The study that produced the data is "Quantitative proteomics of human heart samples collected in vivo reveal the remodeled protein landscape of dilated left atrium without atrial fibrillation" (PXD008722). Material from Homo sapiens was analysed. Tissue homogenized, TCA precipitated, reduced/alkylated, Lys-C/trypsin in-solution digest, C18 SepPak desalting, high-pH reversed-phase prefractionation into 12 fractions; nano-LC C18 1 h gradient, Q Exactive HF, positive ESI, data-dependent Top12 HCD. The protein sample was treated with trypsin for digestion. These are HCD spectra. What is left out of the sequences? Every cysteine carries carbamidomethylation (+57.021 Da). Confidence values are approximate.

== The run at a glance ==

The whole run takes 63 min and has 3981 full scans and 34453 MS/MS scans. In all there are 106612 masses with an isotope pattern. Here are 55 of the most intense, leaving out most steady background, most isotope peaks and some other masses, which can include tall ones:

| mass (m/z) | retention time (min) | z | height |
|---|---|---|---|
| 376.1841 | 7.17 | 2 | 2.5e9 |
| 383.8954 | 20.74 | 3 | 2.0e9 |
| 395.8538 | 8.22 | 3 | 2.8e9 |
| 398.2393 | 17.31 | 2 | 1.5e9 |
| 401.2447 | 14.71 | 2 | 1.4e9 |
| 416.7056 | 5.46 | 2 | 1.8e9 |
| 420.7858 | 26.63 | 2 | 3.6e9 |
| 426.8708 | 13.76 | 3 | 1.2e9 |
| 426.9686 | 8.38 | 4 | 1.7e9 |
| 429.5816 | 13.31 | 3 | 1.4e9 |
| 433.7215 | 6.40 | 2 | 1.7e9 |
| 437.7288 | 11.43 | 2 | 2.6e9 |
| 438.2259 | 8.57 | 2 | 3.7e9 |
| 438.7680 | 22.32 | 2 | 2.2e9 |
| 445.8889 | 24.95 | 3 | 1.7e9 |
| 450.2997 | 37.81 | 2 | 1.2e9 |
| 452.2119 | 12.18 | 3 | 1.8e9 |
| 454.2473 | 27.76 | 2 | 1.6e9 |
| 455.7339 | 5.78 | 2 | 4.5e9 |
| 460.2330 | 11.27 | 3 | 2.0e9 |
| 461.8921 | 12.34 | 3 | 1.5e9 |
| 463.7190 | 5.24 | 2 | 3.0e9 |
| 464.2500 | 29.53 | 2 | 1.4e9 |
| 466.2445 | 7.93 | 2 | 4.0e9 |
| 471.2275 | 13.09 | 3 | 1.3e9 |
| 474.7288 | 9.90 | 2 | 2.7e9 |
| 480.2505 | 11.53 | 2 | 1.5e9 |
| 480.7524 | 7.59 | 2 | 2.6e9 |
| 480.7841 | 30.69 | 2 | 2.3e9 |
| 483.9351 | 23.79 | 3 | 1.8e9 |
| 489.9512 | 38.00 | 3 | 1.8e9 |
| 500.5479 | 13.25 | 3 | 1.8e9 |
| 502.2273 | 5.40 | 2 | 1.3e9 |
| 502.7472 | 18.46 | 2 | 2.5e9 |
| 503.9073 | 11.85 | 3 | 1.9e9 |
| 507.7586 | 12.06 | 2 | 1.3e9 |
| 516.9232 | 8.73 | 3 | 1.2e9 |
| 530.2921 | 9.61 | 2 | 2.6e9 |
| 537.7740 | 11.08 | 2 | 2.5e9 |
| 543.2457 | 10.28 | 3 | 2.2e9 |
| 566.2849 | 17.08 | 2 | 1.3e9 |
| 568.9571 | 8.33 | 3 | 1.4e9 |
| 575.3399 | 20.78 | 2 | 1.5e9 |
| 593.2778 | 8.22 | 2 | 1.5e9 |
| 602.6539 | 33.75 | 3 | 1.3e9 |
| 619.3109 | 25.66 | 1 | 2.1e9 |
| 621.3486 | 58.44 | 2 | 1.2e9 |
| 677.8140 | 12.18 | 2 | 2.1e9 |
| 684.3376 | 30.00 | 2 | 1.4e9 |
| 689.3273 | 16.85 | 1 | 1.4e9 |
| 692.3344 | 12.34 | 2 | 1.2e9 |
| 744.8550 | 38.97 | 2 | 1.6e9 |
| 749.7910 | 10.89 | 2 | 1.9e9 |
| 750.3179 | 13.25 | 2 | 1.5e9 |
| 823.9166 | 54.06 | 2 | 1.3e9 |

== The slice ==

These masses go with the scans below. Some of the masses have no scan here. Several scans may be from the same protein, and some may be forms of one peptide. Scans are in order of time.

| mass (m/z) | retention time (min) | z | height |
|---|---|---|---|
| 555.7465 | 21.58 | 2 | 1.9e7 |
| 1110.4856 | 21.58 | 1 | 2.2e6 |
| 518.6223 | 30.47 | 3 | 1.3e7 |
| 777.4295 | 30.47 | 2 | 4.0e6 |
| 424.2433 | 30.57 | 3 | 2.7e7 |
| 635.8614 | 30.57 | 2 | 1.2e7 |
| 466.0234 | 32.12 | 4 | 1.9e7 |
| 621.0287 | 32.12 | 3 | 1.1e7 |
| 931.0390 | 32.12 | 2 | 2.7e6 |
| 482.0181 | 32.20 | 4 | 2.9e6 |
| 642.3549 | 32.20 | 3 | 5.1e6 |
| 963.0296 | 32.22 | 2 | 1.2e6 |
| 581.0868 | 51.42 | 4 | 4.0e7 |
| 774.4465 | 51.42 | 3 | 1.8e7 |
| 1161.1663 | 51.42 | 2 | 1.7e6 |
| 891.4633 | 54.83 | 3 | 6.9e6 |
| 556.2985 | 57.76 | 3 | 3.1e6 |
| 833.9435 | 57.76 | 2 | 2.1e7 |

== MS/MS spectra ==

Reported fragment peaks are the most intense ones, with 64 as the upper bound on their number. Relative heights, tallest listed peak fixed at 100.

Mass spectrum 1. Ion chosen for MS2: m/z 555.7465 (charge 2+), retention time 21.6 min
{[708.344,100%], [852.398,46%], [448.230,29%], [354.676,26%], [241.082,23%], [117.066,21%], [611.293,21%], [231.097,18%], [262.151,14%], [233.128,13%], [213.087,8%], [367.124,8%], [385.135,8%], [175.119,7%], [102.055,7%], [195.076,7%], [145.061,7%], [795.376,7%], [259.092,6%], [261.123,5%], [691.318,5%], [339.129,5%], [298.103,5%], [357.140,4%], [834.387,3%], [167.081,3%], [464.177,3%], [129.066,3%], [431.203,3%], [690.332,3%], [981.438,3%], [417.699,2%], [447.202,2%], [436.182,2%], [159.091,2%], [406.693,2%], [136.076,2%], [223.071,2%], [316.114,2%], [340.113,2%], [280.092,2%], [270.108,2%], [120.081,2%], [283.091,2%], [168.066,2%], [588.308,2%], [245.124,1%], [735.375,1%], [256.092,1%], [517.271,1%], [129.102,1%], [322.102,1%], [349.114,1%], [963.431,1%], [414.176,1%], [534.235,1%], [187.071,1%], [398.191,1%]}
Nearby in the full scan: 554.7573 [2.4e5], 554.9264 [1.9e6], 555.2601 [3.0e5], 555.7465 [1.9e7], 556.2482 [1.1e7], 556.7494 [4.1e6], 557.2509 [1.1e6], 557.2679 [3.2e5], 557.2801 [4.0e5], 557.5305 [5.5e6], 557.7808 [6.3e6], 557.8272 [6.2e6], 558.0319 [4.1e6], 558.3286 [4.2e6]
Peaks accounted for: 102.055 = a1 | 117.066 = GS-CO internal | 136.076 = immonium Y | 145.061 = GS internal | 159.091 = immonium W | 175.119 = y1 | 187.071 = EG internal | 231.097 = a2 | 233.128 = PY-CO internal | 241.082 = b2-H2O | 245.124 = y2-NH3 | 259.092 = b2 | 261.123 = PY internal | 262.151 = y2 | 298.103 = b3-H2O | 316.114 = b3 | 354.676 = y5²⁺ | 385.135 = b4-H2O | 398.191 = y6²⁺ | 417.699 = y7-H2O²⁺ | 431.203 = y3-NH3 | 447.202 = PYW internal | 448.230 = y3 | 534.235 = SPYW internal | 611.293 = y4 | 690.332 = y5-H2O | 691.318 = y5-NH3 | 708.344 = y5 | 795.376 = y6 | 834.387 = y7-H2O | 852.398 = y7 | 963.431 = y8-H2O | 981.438 = y8
Candidate: EEGSPYWSR
How sure: confident, 99%
Protein: Titin (TTN, Q8WZ42)

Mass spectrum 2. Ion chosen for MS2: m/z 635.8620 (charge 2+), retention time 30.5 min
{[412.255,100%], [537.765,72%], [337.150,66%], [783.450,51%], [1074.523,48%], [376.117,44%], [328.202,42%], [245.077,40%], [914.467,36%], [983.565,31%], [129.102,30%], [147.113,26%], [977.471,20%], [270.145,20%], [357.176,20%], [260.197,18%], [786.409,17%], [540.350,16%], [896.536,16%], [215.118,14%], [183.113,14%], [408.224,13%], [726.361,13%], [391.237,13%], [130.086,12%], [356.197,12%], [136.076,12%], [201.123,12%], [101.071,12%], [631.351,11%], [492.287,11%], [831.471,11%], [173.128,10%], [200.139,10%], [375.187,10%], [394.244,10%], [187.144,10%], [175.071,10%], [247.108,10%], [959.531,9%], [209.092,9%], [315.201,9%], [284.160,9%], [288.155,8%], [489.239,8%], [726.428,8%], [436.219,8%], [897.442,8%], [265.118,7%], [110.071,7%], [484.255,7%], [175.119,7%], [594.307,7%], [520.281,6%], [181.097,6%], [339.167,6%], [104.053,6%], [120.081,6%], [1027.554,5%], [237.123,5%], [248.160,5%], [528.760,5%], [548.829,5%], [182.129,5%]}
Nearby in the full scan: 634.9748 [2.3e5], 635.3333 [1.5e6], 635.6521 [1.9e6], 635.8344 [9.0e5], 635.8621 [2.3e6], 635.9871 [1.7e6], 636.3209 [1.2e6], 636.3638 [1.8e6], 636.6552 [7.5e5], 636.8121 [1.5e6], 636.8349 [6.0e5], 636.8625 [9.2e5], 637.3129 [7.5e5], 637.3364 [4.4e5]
Peaks accounted for: 129.102 = y1-H2O | 130.086 = y1-NH3 | 147.113 = y1 | 175.071 = b2 | 200.139 = y2-H2O | 201.123 = y2-NH3 | 270.145 = b3-H2O | 288.155 = b3 | 315.201 = y3 | 357.176 = b4-H2O | 375.187 = b4 | 394.244 = y4-H2O | 412.255 = y4 | 492.287 = y9²⁺ | 540.350 = y5 | 548.829 = y10²⁺ | 726.428 = y6 | 783.450 = y7 | 896.536 = y8 | 983.565 = y9
Candidate: SSISLGWKPPAK
How sure: confident, 99%
Protein: Titin (TTN, Q8WZ42)

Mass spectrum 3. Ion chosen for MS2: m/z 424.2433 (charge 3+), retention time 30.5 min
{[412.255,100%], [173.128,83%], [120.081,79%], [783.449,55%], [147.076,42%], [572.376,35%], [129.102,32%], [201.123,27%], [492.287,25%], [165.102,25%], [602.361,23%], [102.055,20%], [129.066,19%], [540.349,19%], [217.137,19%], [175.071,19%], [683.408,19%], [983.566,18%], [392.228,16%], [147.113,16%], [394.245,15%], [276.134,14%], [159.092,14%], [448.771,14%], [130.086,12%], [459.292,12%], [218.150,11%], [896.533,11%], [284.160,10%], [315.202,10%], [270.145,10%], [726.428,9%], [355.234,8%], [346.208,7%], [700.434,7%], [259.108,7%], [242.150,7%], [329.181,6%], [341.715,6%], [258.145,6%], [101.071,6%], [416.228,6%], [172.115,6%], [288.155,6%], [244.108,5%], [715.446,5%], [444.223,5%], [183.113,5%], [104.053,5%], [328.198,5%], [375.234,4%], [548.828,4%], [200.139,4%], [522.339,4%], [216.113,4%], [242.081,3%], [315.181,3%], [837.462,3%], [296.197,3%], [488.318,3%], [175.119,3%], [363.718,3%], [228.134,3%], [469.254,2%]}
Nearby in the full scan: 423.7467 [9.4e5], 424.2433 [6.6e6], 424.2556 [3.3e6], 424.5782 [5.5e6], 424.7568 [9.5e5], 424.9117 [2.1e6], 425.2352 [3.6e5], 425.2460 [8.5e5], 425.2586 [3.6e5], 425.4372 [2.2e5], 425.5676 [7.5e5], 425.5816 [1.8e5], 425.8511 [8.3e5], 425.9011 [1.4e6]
The same neutral mass as scan 2, at another charge and at about the same time. Recurring here: that scan's y4, y5, y6, y7, y8, y9, y9²⁺ and y10²⁺.
Peaks accounted for: 129.102 = y1-H2O | 130.086 = y1-NH3 | 147.076 = a2 | 147.113 = y1 | 159.092 = immonium W | 175.071 = b2 | 200.139 = y2-H2O | 201.123 = y2-NH3 | 216.113 = GW-CO internal | 218.150 = y2 | 244.108 = GW internal | 258.145 = SLG internal | 270.145 = b3-H2O | 288.155 = b3 | 315.181 = WK internal | 315.202 = y3 | 363.718 = y6²⁺ | 392.228 = y7²⁺ | 394.245 = y4-H2O | 412.255 = y4 | 444.223 = SLGW internal | 448.771 = y8²⁺ | 469.254 = GWKP internal | 492.287 = y9²⁺ | 540.349 = y5 | 548.828 = y10²⁺ | 726.428 = y6 | 783.449 = y7 | 896.533 = y8 | 983.566 = y9
Candidate: SSISLGWKPPAK
How sure: confident, 99%
Protein: Titin (TTN, Q8WZ42)

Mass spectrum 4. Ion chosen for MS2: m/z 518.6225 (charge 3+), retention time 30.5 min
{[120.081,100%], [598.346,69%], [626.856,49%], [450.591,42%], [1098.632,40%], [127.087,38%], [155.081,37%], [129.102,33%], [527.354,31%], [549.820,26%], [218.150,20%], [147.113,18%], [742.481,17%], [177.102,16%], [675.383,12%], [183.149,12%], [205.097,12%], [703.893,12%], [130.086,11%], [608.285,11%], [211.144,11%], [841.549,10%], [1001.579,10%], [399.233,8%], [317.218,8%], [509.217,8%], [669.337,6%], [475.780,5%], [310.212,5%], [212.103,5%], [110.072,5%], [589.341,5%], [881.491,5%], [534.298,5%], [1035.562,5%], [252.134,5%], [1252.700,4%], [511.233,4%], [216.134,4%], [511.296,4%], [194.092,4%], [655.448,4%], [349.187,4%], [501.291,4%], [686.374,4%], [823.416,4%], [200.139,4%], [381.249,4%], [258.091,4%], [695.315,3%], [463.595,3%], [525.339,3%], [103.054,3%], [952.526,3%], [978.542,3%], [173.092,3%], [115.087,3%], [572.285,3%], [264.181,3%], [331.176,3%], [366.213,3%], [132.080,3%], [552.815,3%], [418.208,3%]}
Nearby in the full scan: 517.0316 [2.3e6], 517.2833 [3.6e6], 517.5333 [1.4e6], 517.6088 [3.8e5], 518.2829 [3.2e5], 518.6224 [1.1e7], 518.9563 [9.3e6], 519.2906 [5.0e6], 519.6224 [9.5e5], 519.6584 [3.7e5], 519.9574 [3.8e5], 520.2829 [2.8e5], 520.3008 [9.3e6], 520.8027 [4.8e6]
Peaks accounted for: 120.081 = immonium F | 127.087 = GP-CO internal | 129.102 = y1-H2O | 130.086 = y1-NH3 | 147.113 = y1 | 155.081 = GP internal | 177.102 = a2 | 183.149 = PL-CO internal | 200.139 = y2-H2O | 205.097 = b2 | 211.144 = PL internal | 212.103 = GPG internal | 216.134 = SK internal | 218.150 = y2 | 252.134 = PGP internal | 258.091 = PC internal | 264.181 = y5²⁺ | 310.212 = PLV internal | 317.218 = y3 | 349.187 = PGPP internal | 381.249 = PLVA internal | 450.591 = y13³⁺ | 501.291 = y9²⁺ | 509.217 = PGPPC internal | 527.354 = y5 | 549.820 = y10²⁺ | 572.285 = PCVSK internal | 589.341 = y11-H2O²⁺ | 598.346 = y11²⁺ | 608.285 = PGPPCV internal | 626.856 = y12²⁺ | 655.448 = y6 | 669.337 = PPCVSK internal | 675.383 = y13²⁺ | 703.893 = y14²⁺ | 742.481 = y7 | 841.549 = y8 | 1001.579 = y9 | 1098.632 = y10 | 1252.700 = y12
Candidate: FGPGPPCVSKPLVAK
How sure: confident, 99%
Protein: Titin (TTN, Q8WZ42)

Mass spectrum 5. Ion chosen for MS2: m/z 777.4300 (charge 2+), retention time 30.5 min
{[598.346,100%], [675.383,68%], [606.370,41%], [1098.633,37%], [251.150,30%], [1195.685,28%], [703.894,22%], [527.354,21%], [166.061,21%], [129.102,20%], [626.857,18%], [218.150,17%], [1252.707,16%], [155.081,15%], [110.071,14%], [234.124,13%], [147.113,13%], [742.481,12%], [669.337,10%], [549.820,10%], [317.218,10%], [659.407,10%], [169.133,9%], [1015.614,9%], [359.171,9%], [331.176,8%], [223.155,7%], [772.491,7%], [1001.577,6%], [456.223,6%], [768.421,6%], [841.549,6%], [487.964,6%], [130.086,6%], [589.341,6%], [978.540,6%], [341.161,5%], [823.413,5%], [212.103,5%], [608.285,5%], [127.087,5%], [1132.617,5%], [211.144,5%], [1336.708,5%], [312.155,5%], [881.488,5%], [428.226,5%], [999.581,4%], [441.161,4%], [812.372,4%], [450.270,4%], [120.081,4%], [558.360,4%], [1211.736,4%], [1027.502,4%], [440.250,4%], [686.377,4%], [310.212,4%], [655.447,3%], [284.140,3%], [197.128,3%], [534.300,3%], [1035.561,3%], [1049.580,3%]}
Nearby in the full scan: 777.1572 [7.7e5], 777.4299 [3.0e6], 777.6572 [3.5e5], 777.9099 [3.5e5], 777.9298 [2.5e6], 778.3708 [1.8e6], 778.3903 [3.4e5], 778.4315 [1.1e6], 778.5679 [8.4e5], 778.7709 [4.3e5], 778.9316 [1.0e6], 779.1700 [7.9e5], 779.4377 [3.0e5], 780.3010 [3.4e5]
The same neutral mass as scan 4, in a different charge state and at about the same time. Recurring here: that scan's y9, y10, y10²⁺, y11²⁺, y12, y12²⁺, y13²⁺ and y14²⁺.
Peaks accounted for: 120.081 = immonium F | 127.087 = GP-CO internal | 129.102 = y1-H2O | 130.086 = y1-NH3 | 147.113 = y1 | 155.081 = GP internal | 211.144 = PL internal | 212.103 = GPG internal | 218.150 = y2 | 284.140 = b3-H2O | 310.212 = PLV internal | 317.218 = y3 | 331.176 = a4 | 341.161 = b4-H2O | 359.171 = b4 | 428.226 = a5 | 456.223 = b5 | 527.354 = y5 | 549.820 = y10²⁺ | 589.341 = y11-H2O²⁺ | 598.346 = y11²⁺ | 608.285 = PGPPCV internal | 626.857 = y12²⁺ | 655.447 = y6 | 669.337 = PPCVSK internal | 675.383 = y13²⁺ | 703.894 = y14²⁺ | 742.481 = y7 | 768.421 = precursor-H2O²⁺ | 812.372 = b8 | 841.549 = y8 | 1001.577 = y9 | 1027.502 = b10 | 1098.633 = y10 | 1195.685 = y11 | 1252.707 = y12 | 1336.708 = b13
Candidate: FGPGPPCVSKPLVAK
How sure: confident, 99%
Protein: Titin (TTN, Q8WZ42)

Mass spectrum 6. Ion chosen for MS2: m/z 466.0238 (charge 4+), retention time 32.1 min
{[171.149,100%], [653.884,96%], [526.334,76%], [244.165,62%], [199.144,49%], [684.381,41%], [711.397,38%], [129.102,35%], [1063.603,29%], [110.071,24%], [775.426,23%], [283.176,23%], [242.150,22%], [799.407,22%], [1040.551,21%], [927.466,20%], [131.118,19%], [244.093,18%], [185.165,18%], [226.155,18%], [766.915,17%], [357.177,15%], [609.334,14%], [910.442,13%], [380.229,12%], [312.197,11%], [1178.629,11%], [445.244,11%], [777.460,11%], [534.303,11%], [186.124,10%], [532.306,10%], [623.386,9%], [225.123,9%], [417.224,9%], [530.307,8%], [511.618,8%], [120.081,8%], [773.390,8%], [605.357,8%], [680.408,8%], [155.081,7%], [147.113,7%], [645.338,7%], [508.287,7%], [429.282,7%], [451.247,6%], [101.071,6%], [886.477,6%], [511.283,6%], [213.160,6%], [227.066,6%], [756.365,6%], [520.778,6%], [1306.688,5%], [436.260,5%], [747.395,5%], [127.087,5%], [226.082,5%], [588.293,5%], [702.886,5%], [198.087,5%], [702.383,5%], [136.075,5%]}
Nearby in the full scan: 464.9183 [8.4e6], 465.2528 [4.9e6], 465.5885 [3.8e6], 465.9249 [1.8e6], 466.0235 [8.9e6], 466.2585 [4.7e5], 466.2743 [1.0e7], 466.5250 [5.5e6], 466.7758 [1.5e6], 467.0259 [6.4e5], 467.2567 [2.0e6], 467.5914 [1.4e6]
Peaks accounted for: 101.071 = immonium Q | 127.087 = PG-CO internal | 129.102 = y1-H2O | 136.075 = immonium Y | 147.113 = y1 | 155.081 = PG internal | 171.149 = a2 | 185.165 = VI-CO internal | 186.124 = GK internal | 199.144 = b2 | 213.160 = VI internal | 226.155 = y2-H2O | 242.150 = IQ internal | 244.093 = QD internal | 244.165 = y2 | 283.176 = PGK internal | 312.197 = y6²⁺ | 357.177 = IQD internal | 380.229 = PPGK internal | 417.224 = PYR internal | 429.282 = y4 | 436.260 = y12³⁺ | 526.334 = y5 | 530.307 = PYRL internal | 534.303 = b9-NH3²⁺ | 605.357 = y11²⁺ | 623.386 = y6 | 653.884 = y12²⁺ | 680.408 = y7 | 684.381 = PYRLPG internal | 702.886 = y13-NH3²⁺ | 711.397 = y13²⁺ | 766.915 = y14-NH3²⁺ | 775.426 = y14²⁺ | 777.460 = y8
Candidate: VVIQDPYRLPGPPGKPK
How sure: confident, 99%
Protein: Titin (TTN, Q8WZ42)

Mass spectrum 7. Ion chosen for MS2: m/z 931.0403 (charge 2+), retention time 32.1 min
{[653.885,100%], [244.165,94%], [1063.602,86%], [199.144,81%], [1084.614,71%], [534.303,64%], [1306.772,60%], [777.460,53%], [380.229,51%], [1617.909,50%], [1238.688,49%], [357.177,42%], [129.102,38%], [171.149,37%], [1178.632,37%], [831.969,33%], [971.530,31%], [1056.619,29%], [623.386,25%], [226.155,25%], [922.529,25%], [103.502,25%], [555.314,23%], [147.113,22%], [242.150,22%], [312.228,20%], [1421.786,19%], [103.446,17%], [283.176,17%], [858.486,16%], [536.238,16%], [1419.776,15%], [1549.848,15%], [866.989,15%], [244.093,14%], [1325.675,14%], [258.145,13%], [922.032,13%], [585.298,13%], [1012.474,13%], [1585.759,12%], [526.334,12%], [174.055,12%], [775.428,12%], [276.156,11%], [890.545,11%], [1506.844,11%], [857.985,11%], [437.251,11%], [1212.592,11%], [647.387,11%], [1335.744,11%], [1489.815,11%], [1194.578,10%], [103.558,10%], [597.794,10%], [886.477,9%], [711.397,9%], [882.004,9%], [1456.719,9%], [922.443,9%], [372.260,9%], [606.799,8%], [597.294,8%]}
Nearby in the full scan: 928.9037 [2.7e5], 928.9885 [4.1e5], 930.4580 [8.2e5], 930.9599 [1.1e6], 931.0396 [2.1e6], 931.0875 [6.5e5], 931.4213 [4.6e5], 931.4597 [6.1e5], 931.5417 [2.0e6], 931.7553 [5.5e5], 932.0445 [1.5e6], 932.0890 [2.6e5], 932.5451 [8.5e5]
Same neutral mass as scan 6, in a different charge state and at about the same time. The peaks in common include scan 6's y1, y2, y5, y6, y8, y12²⁺, y13²⁺ and y14²⁺.
Peaks accounted for: 129.102 = y1-H2O | 147.113 = y1 | 171.149 = a2 | 199.144 = b2 | 226.155 = y2-H2O | 242.150 = IQ internal | 244.093 = QD internal | 244.165 = y2 | 283.176 = PGK internal | 312.228 = b3 | 357.177 = IQD internal | 372.260 = y3 | 380.229 = PPGK internal | 526.334 = y5 | 534.303 = b9-NH3²⁺ | 555.314 = b5 | 623.386 = y6 | 653.885 = y12²⁺ | 711.397 = y13²⁺ | 775.428 = y14²⁺ | 777.460 = y8 | 831.969 = y15²⁺ | 857.985 = b16²⁺ | 858.486 = b16²⁺ M+1 | 890.545 = y9 | 922.032 = precursor-H2O²⁺ | 922.529 = precursor-NH3²⁺ | 971.530 = b8 | 1056.619 = a9 | 1084.614 = b9 | 1238.688 = b11 | 1306.772 = y12 | 1335.744 = b12 | 1421.786 = y13 | 1489.815 = b14 | 1549.848 = y14 | 1617.909 = b15
Candidate: VVIQDPYRLPGPPGKPK
How sure: confident, 99%
Protein: Titin (TTN, Q8WZ42)

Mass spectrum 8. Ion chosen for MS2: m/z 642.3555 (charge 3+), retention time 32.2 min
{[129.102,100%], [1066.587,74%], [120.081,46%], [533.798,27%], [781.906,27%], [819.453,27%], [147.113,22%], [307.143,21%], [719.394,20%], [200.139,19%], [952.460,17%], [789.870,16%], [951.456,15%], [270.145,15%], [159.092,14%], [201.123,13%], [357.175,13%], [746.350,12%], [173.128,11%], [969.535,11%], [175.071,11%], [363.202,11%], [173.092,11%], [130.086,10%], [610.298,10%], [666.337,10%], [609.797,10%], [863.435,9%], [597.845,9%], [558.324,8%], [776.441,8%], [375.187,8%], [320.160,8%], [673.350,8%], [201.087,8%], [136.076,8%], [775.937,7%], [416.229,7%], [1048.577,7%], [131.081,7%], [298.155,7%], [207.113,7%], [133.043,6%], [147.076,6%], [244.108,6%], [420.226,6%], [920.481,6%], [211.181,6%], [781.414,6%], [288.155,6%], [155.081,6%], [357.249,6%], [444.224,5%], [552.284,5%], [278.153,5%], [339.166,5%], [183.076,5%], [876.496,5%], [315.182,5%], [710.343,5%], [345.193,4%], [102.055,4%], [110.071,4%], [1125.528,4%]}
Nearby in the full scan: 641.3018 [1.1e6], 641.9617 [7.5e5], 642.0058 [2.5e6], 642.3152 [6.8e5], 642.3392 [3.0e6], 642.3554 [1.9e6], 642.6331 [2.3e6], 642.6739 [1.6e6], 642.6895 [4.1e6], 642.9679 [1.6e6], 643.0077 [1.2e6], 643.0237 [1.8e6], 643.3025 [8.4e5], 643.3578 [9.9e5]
Compared with scan 2, the neutral mass is about 654.34 Da heavier. Shared peaks include that scan's b2, b3, b4 and y1. Moved by the same mass, divided by the ion's charge: scan 2's y3 to 969.535 (y10 here), y4 to 1066.587 (y11 here), y9²⁺ to 819.453 (y16²⁺ here).
Peaks accounted for: 129.102 = y1-H2O | 130.086 = y1-NH3 | 147.076 = a2 | 147.113 = y1 | 159.092 = immonium W | 175.071 = b2 | 270.145 = b3-H2O | 288.155 = b3 | 357.175 = b4-H2O | 357.249 = y3 | 375.187 = b4 | 444.224 = SLGW internal | 533.798 = y11²⁺ | 558.324 = y6 | 597.845 = y12²⁺ | 673.350 = y7 | 719.394 = y14²⁺ | 775.937 = y15²⁺ | 776.441 = y15²⁺ M+1 | 819.453 = y16²⁺ | 969.535 = y10 | 1048.577 = y11-H2O | 1066.587 = y11
Candidate: SSISLGWKPPAKDGGSPIK
How sure: confident, 99%
Protein: Titin (TTN, Q8WZ42)

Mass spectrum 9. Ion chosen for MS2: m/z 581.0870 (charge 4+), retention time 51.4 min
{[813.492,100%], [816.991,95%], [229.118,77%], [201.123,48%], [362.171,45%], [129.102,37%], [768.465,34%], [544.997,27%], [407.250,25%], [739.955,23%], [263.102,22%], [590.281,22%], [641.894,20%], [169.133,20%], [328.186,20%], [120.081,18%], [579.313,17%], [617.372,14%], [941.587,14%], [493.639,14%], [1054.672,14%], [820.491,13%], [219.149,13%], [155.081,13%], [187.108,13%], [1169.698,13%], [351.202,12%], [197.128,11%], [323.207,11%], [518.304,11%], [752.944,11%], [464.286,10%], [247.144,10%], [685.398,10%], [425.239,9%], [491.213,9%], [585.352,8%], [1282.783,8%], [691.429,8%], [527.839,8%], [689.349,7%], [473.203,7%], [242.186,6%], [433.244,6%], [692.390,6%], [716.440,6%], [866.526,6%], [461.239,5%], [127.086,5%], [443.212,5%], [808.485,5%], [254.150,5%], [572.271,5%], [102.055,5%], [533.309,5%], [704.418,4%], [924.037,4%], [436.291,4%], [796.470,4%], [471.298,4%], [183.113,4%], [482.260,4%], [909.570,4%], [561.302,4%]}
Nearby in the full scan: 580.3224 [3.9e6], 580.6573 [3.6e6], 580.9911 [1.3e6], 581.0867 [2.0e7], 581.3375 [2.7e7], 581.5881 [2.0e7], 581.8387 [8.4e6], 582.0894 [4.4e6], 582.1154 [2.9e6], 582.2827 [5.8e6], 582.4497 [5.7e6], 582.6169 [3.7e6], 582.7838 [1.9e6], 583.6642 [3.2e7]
Peaks accounted for: 102.055 = immonium E | 120.081 = immonium F | 127.086 = PG-CO internal | 129.102 = y1-H2O | 155.081 = PG internal | 169.133 = VP-CO internal | 197.128 = VP internal | 201.123 = a2 | 219.149 = VF-CO internal | 229.118 = b2 | 242.186 = LK internal | 247.144 = VF internal | 254.150 = VPG internal | 263.102 = FD internal | 328.186 = b3 | 351.202 = VPGP internal | 362.171 = VFD internal | 407.250 = y7²⁺ | 425.239 = PVLD internal | 461.239 = VFDV internal | 464.286 = PGPVL internal | 471.298 = y8²⁺ | 491.213 = EVFD internal | 493.639 = y13³⁺ | 518.304 = y4 | 527.839 = y9²⁺ | 544.997 = y15³⁺ | 572.271 = b5-H2O | 579.313 = PGPVLD internal | 585.352 = y10²⁺ | 590.281 = b5 | 617.372 = y5 | 641.894 = y11²⁺ | 689.349 = b6 | 691.429 = y12²⁺ | 716.440 = y6 | 739.955 = y13²⁺ | 768.465 = y14²⁺ | 796.470 = y7-NH3 | 808.485 = y15-NH3²⁺ | 813.492 = y7 | 816.991 = y15²⁺ | 866.526 = y16²⁺ | 924.037 = y17²⁺ | 941.587 = y8 | 1054.672 = y9 | 1169.698 = y10 | 1282.783 = y11
Candidate: VEVFDVPGPVLDLKPVVTNRK
How sure: confident, 99%
Protein: Titin (TTN, Q8WZ42)

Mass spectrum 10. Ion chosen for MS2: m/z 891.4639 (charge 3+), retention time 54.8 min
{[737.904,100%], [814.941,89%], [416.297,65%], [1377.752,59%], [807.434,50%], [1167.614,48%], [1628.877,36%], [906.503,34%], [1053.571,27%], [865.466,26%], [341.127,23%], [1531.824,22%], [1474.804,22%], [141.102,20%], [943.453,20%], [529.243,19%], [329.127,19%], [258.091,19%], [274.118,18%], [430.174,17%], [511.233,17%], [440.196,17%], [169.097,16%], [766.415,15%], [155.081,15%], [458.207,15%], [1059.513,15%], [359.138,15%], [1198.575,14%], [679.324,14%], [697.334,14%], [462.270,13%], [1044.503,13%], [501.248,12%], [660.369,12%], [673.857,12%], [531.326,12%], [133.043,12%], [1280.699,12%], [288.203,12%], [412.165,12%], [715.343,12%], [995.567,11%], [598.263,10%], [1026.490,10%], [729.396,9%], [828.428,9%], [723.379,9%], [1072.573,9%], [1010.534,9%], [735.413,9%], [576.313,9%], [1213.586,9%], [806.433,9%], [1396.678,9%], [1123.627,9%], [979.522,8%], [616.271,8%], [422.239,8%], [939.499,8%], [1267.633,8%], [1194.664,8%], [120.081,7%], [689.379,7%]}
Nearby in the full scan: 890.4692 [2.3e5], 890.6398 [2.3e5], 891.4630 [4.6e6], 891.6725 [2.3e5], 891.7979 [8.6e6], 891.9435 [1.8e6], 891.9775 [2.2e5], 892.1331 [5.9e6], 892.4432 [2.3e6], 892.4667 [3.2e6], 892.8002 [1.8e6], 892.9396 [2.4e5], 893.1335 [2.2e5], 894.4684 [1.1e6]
Peaks accounted for: 120.081 = immonium F | 133.043 = immonium C(cam) | 141.102 = a2 | 155.081 = PG internal | 169.097 = b2 | 258.091 = PC internal | 329.127 = b3 | 341.127 = PCT-H2O internal | 359.138 = PCT internal | 412.165 = b4-H2O | 416.297 = y3 | 422.239 = PPIN internal | 430.174 = b4 | 458.207 = PCTV internal | 462.270 = PGPPI internal | 501.248 = a5 | 511.233 = b5-H2O | 529.243 = b5 | 531.326 = y4 | 576.313 = PGPPIN internal | 598.263 = b6-H2O | 616.271 = b6 | 660.369 = y5 | 689.379 = y11²⁺ | 697.334 = b7-H2O | 715.343 = b7 | 729.396 = y12-NH3²⁺ | 737.904 = y12²⁺ | 766.415 = y13²⁺ | 806.433 = y14-NH3²⁺ | 807.434 = y6 | 814.941 = y14²⁺ | 828.428 = b8 | 865.466 = y15²⁺ | 906.503 = y7 | 943.453 = b9 | 979.522 = y17²⁺ | 1026.490 = b10-H2O | 1044.503 = b10 | 1053.571 = y8 | 1072.573 = y19²⁺ | 1167.614 = y9 | 1198.575 = b12 | 1280.699 = y10 | 1377.752 = y11 | 1474.804 = y12 | 1531.824 = y13 | 1628.877 = y14
Candidate: APCTVSVLDTPGPPINFVFEDIRK
How sure: fairly confident, 95%
Protein: Titin (TTN, Q8WZ42)
Looks chimeric with: WGTDEAQFIYILGNR (2+), giving 735.413 = y6 | 995.567 = y8 | 1123.627 = y9 | 1194.664 = y10

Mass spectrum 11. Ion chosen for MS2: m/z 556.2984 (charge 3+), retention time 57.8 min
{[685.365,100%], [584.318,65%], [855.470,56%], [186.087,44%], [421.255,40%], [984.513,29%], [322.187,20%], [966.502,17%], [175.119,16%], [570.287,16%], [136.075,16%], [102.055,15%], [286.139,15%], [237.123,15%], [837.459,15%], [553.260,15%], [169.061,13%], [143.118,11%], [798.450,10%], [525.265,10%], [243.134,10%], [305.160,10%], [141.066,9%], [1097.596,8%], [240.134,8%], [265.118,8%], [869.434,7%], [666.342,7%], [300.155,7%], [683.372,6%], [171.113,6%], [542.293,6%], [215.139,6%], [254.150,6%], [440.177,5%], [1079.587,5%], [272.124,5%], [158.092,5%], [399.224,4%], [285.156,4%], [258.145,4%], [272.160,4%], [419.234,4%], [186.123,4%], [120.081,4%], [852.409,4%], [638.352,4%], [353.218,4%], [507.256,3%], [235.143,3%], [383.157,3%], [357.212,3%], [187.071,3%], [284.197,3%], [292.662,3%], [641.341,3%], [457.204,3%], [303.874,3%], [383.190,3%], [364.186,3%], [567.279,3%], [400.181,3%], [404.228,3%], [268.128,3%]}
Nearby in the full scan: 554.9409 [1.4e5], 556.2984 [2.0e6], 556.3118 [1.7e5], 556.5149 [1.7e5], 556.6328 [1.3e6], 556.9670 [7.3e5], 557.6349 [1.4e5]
Peaks accounted for: 102.055 = immonium E | 120.081 = immonium F | 136.075 = immonium Y | 143.118 = GL-CO internal | 158.092 = a2 | 169.061 = b2-NH3 | 171.113 = GL internal | 175.119 = y1 | 186.087 = b2 | 187.071 = EG internal | 215.139 = LT internal | 237.123 = TY-CO internal | 243.134 = LE internal | 254.150 = GLT-H2O internal | 265.118 = TY internal | 268.128 = b3-NH3 | 272.124 = VDG internal | 272.160 = GLT internal | 284.197 = GLL internal | 285.156 = b3 | 286.139 = DGL internal | 292.662 = y4²⁺ | 300.155 = LEG internal | 305.160 = y2-NH3 | 322.187 = y2 | 364.186 = TYV internal | 383.157 = b4-NH3 | 399.224 = DGLL internal | 400.181 = b4 | 404.228 = y3-NH3 | 419.234 = y7-H2O²⁺ | 421.255 = y3 | 440.177 = b5-NH3 | 457.204 = b5 | 542.293 = a6 | 553.260 = b6-NH3 | 570.287 = b6 | 584.318 = y4 | 666.342 = b7-NH3 | 683.372 = b7 | 685.365 = y5 | 798.450 = y6 | 837.459 = y7-H2O | 852.409 = b9-NH3 | 855.470 = y7 | 869.434 = b9 | 966.502 = y8-H2O | 984.513 = y8 | 1079.587 = y9-H2O | 1097.596 = y9
Candidate: ANVDGLLEGLTYVFR
How sure: confident, 99%
Protein: Titin (TTN, Q8WZ42)

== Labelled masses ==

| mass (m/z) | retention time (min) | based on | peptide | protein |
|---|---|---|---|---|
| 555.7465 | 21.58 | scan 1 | EEGSPYWSR | TTN |
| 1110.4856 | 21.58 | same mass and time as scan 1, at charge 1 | EEGSPYWSR | TTN |
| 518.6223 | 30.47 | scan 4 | FGPGPPCVSKPLVAK | TTN |
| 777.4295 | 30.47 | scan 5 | FGPGPPCVSKPLVAK | TTN |
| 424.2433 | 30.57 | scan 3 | SSISLGWKPPAK | TTN |
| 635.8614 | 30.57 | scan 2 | SSISLGWKPPAK | TTN |
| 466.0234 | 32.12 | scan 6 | VVIQDPYRLPGPPGKPK | TTN |
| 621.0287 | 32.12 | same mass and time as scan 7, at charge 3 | VVIQDPYRLPGPPGKPK | TTN |
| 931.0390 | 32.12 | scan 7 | VVIQDPYRLPGPPGKPK | TTN |
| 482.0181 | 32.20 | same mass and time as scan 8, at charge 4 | SSISLGWKPPAKDGGSPIK | TTN |
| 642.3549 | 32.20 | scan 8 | SSISLGWKPPAKDGGSPIK | TTN |
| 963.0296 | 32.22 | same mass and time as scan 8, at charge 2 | SSISLGWKPPAKDGGSPIK | TTN |
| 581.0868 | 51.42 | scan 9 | VEVFDVPGPVLDLKPVVTNRK | TTN |
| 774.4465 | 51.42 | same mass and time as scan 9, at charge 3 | VEVFDVPGPVLDLKPVVTNRK | TTN |
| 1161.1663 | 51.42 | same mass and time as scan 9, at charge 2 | VEVFDVPGPVLDLKPVVTNRK | TTN |
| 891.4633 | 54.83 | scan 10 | APCTVSVLDTPGPPINFVFEDIRK | TTN |
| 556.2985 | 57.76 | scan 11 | ANVDGLLEGLTYVFR | TTN |
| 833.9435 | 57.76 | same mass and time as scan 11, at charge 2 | ANVDGLLEGLTYVFR | TTN |

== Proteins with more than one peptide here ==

- Scans 1, 2, 3, 4, 5, 6, 7, 8, 9, 10 and 11: 8 peptides of Titin (TTN, Q8WZ42). These scans cover residues 15719-15742, 15810-15824, 15888-15902, 16118-16138, 16517-16533, 16566-16574 and 16646-16664 of its 34350 residues.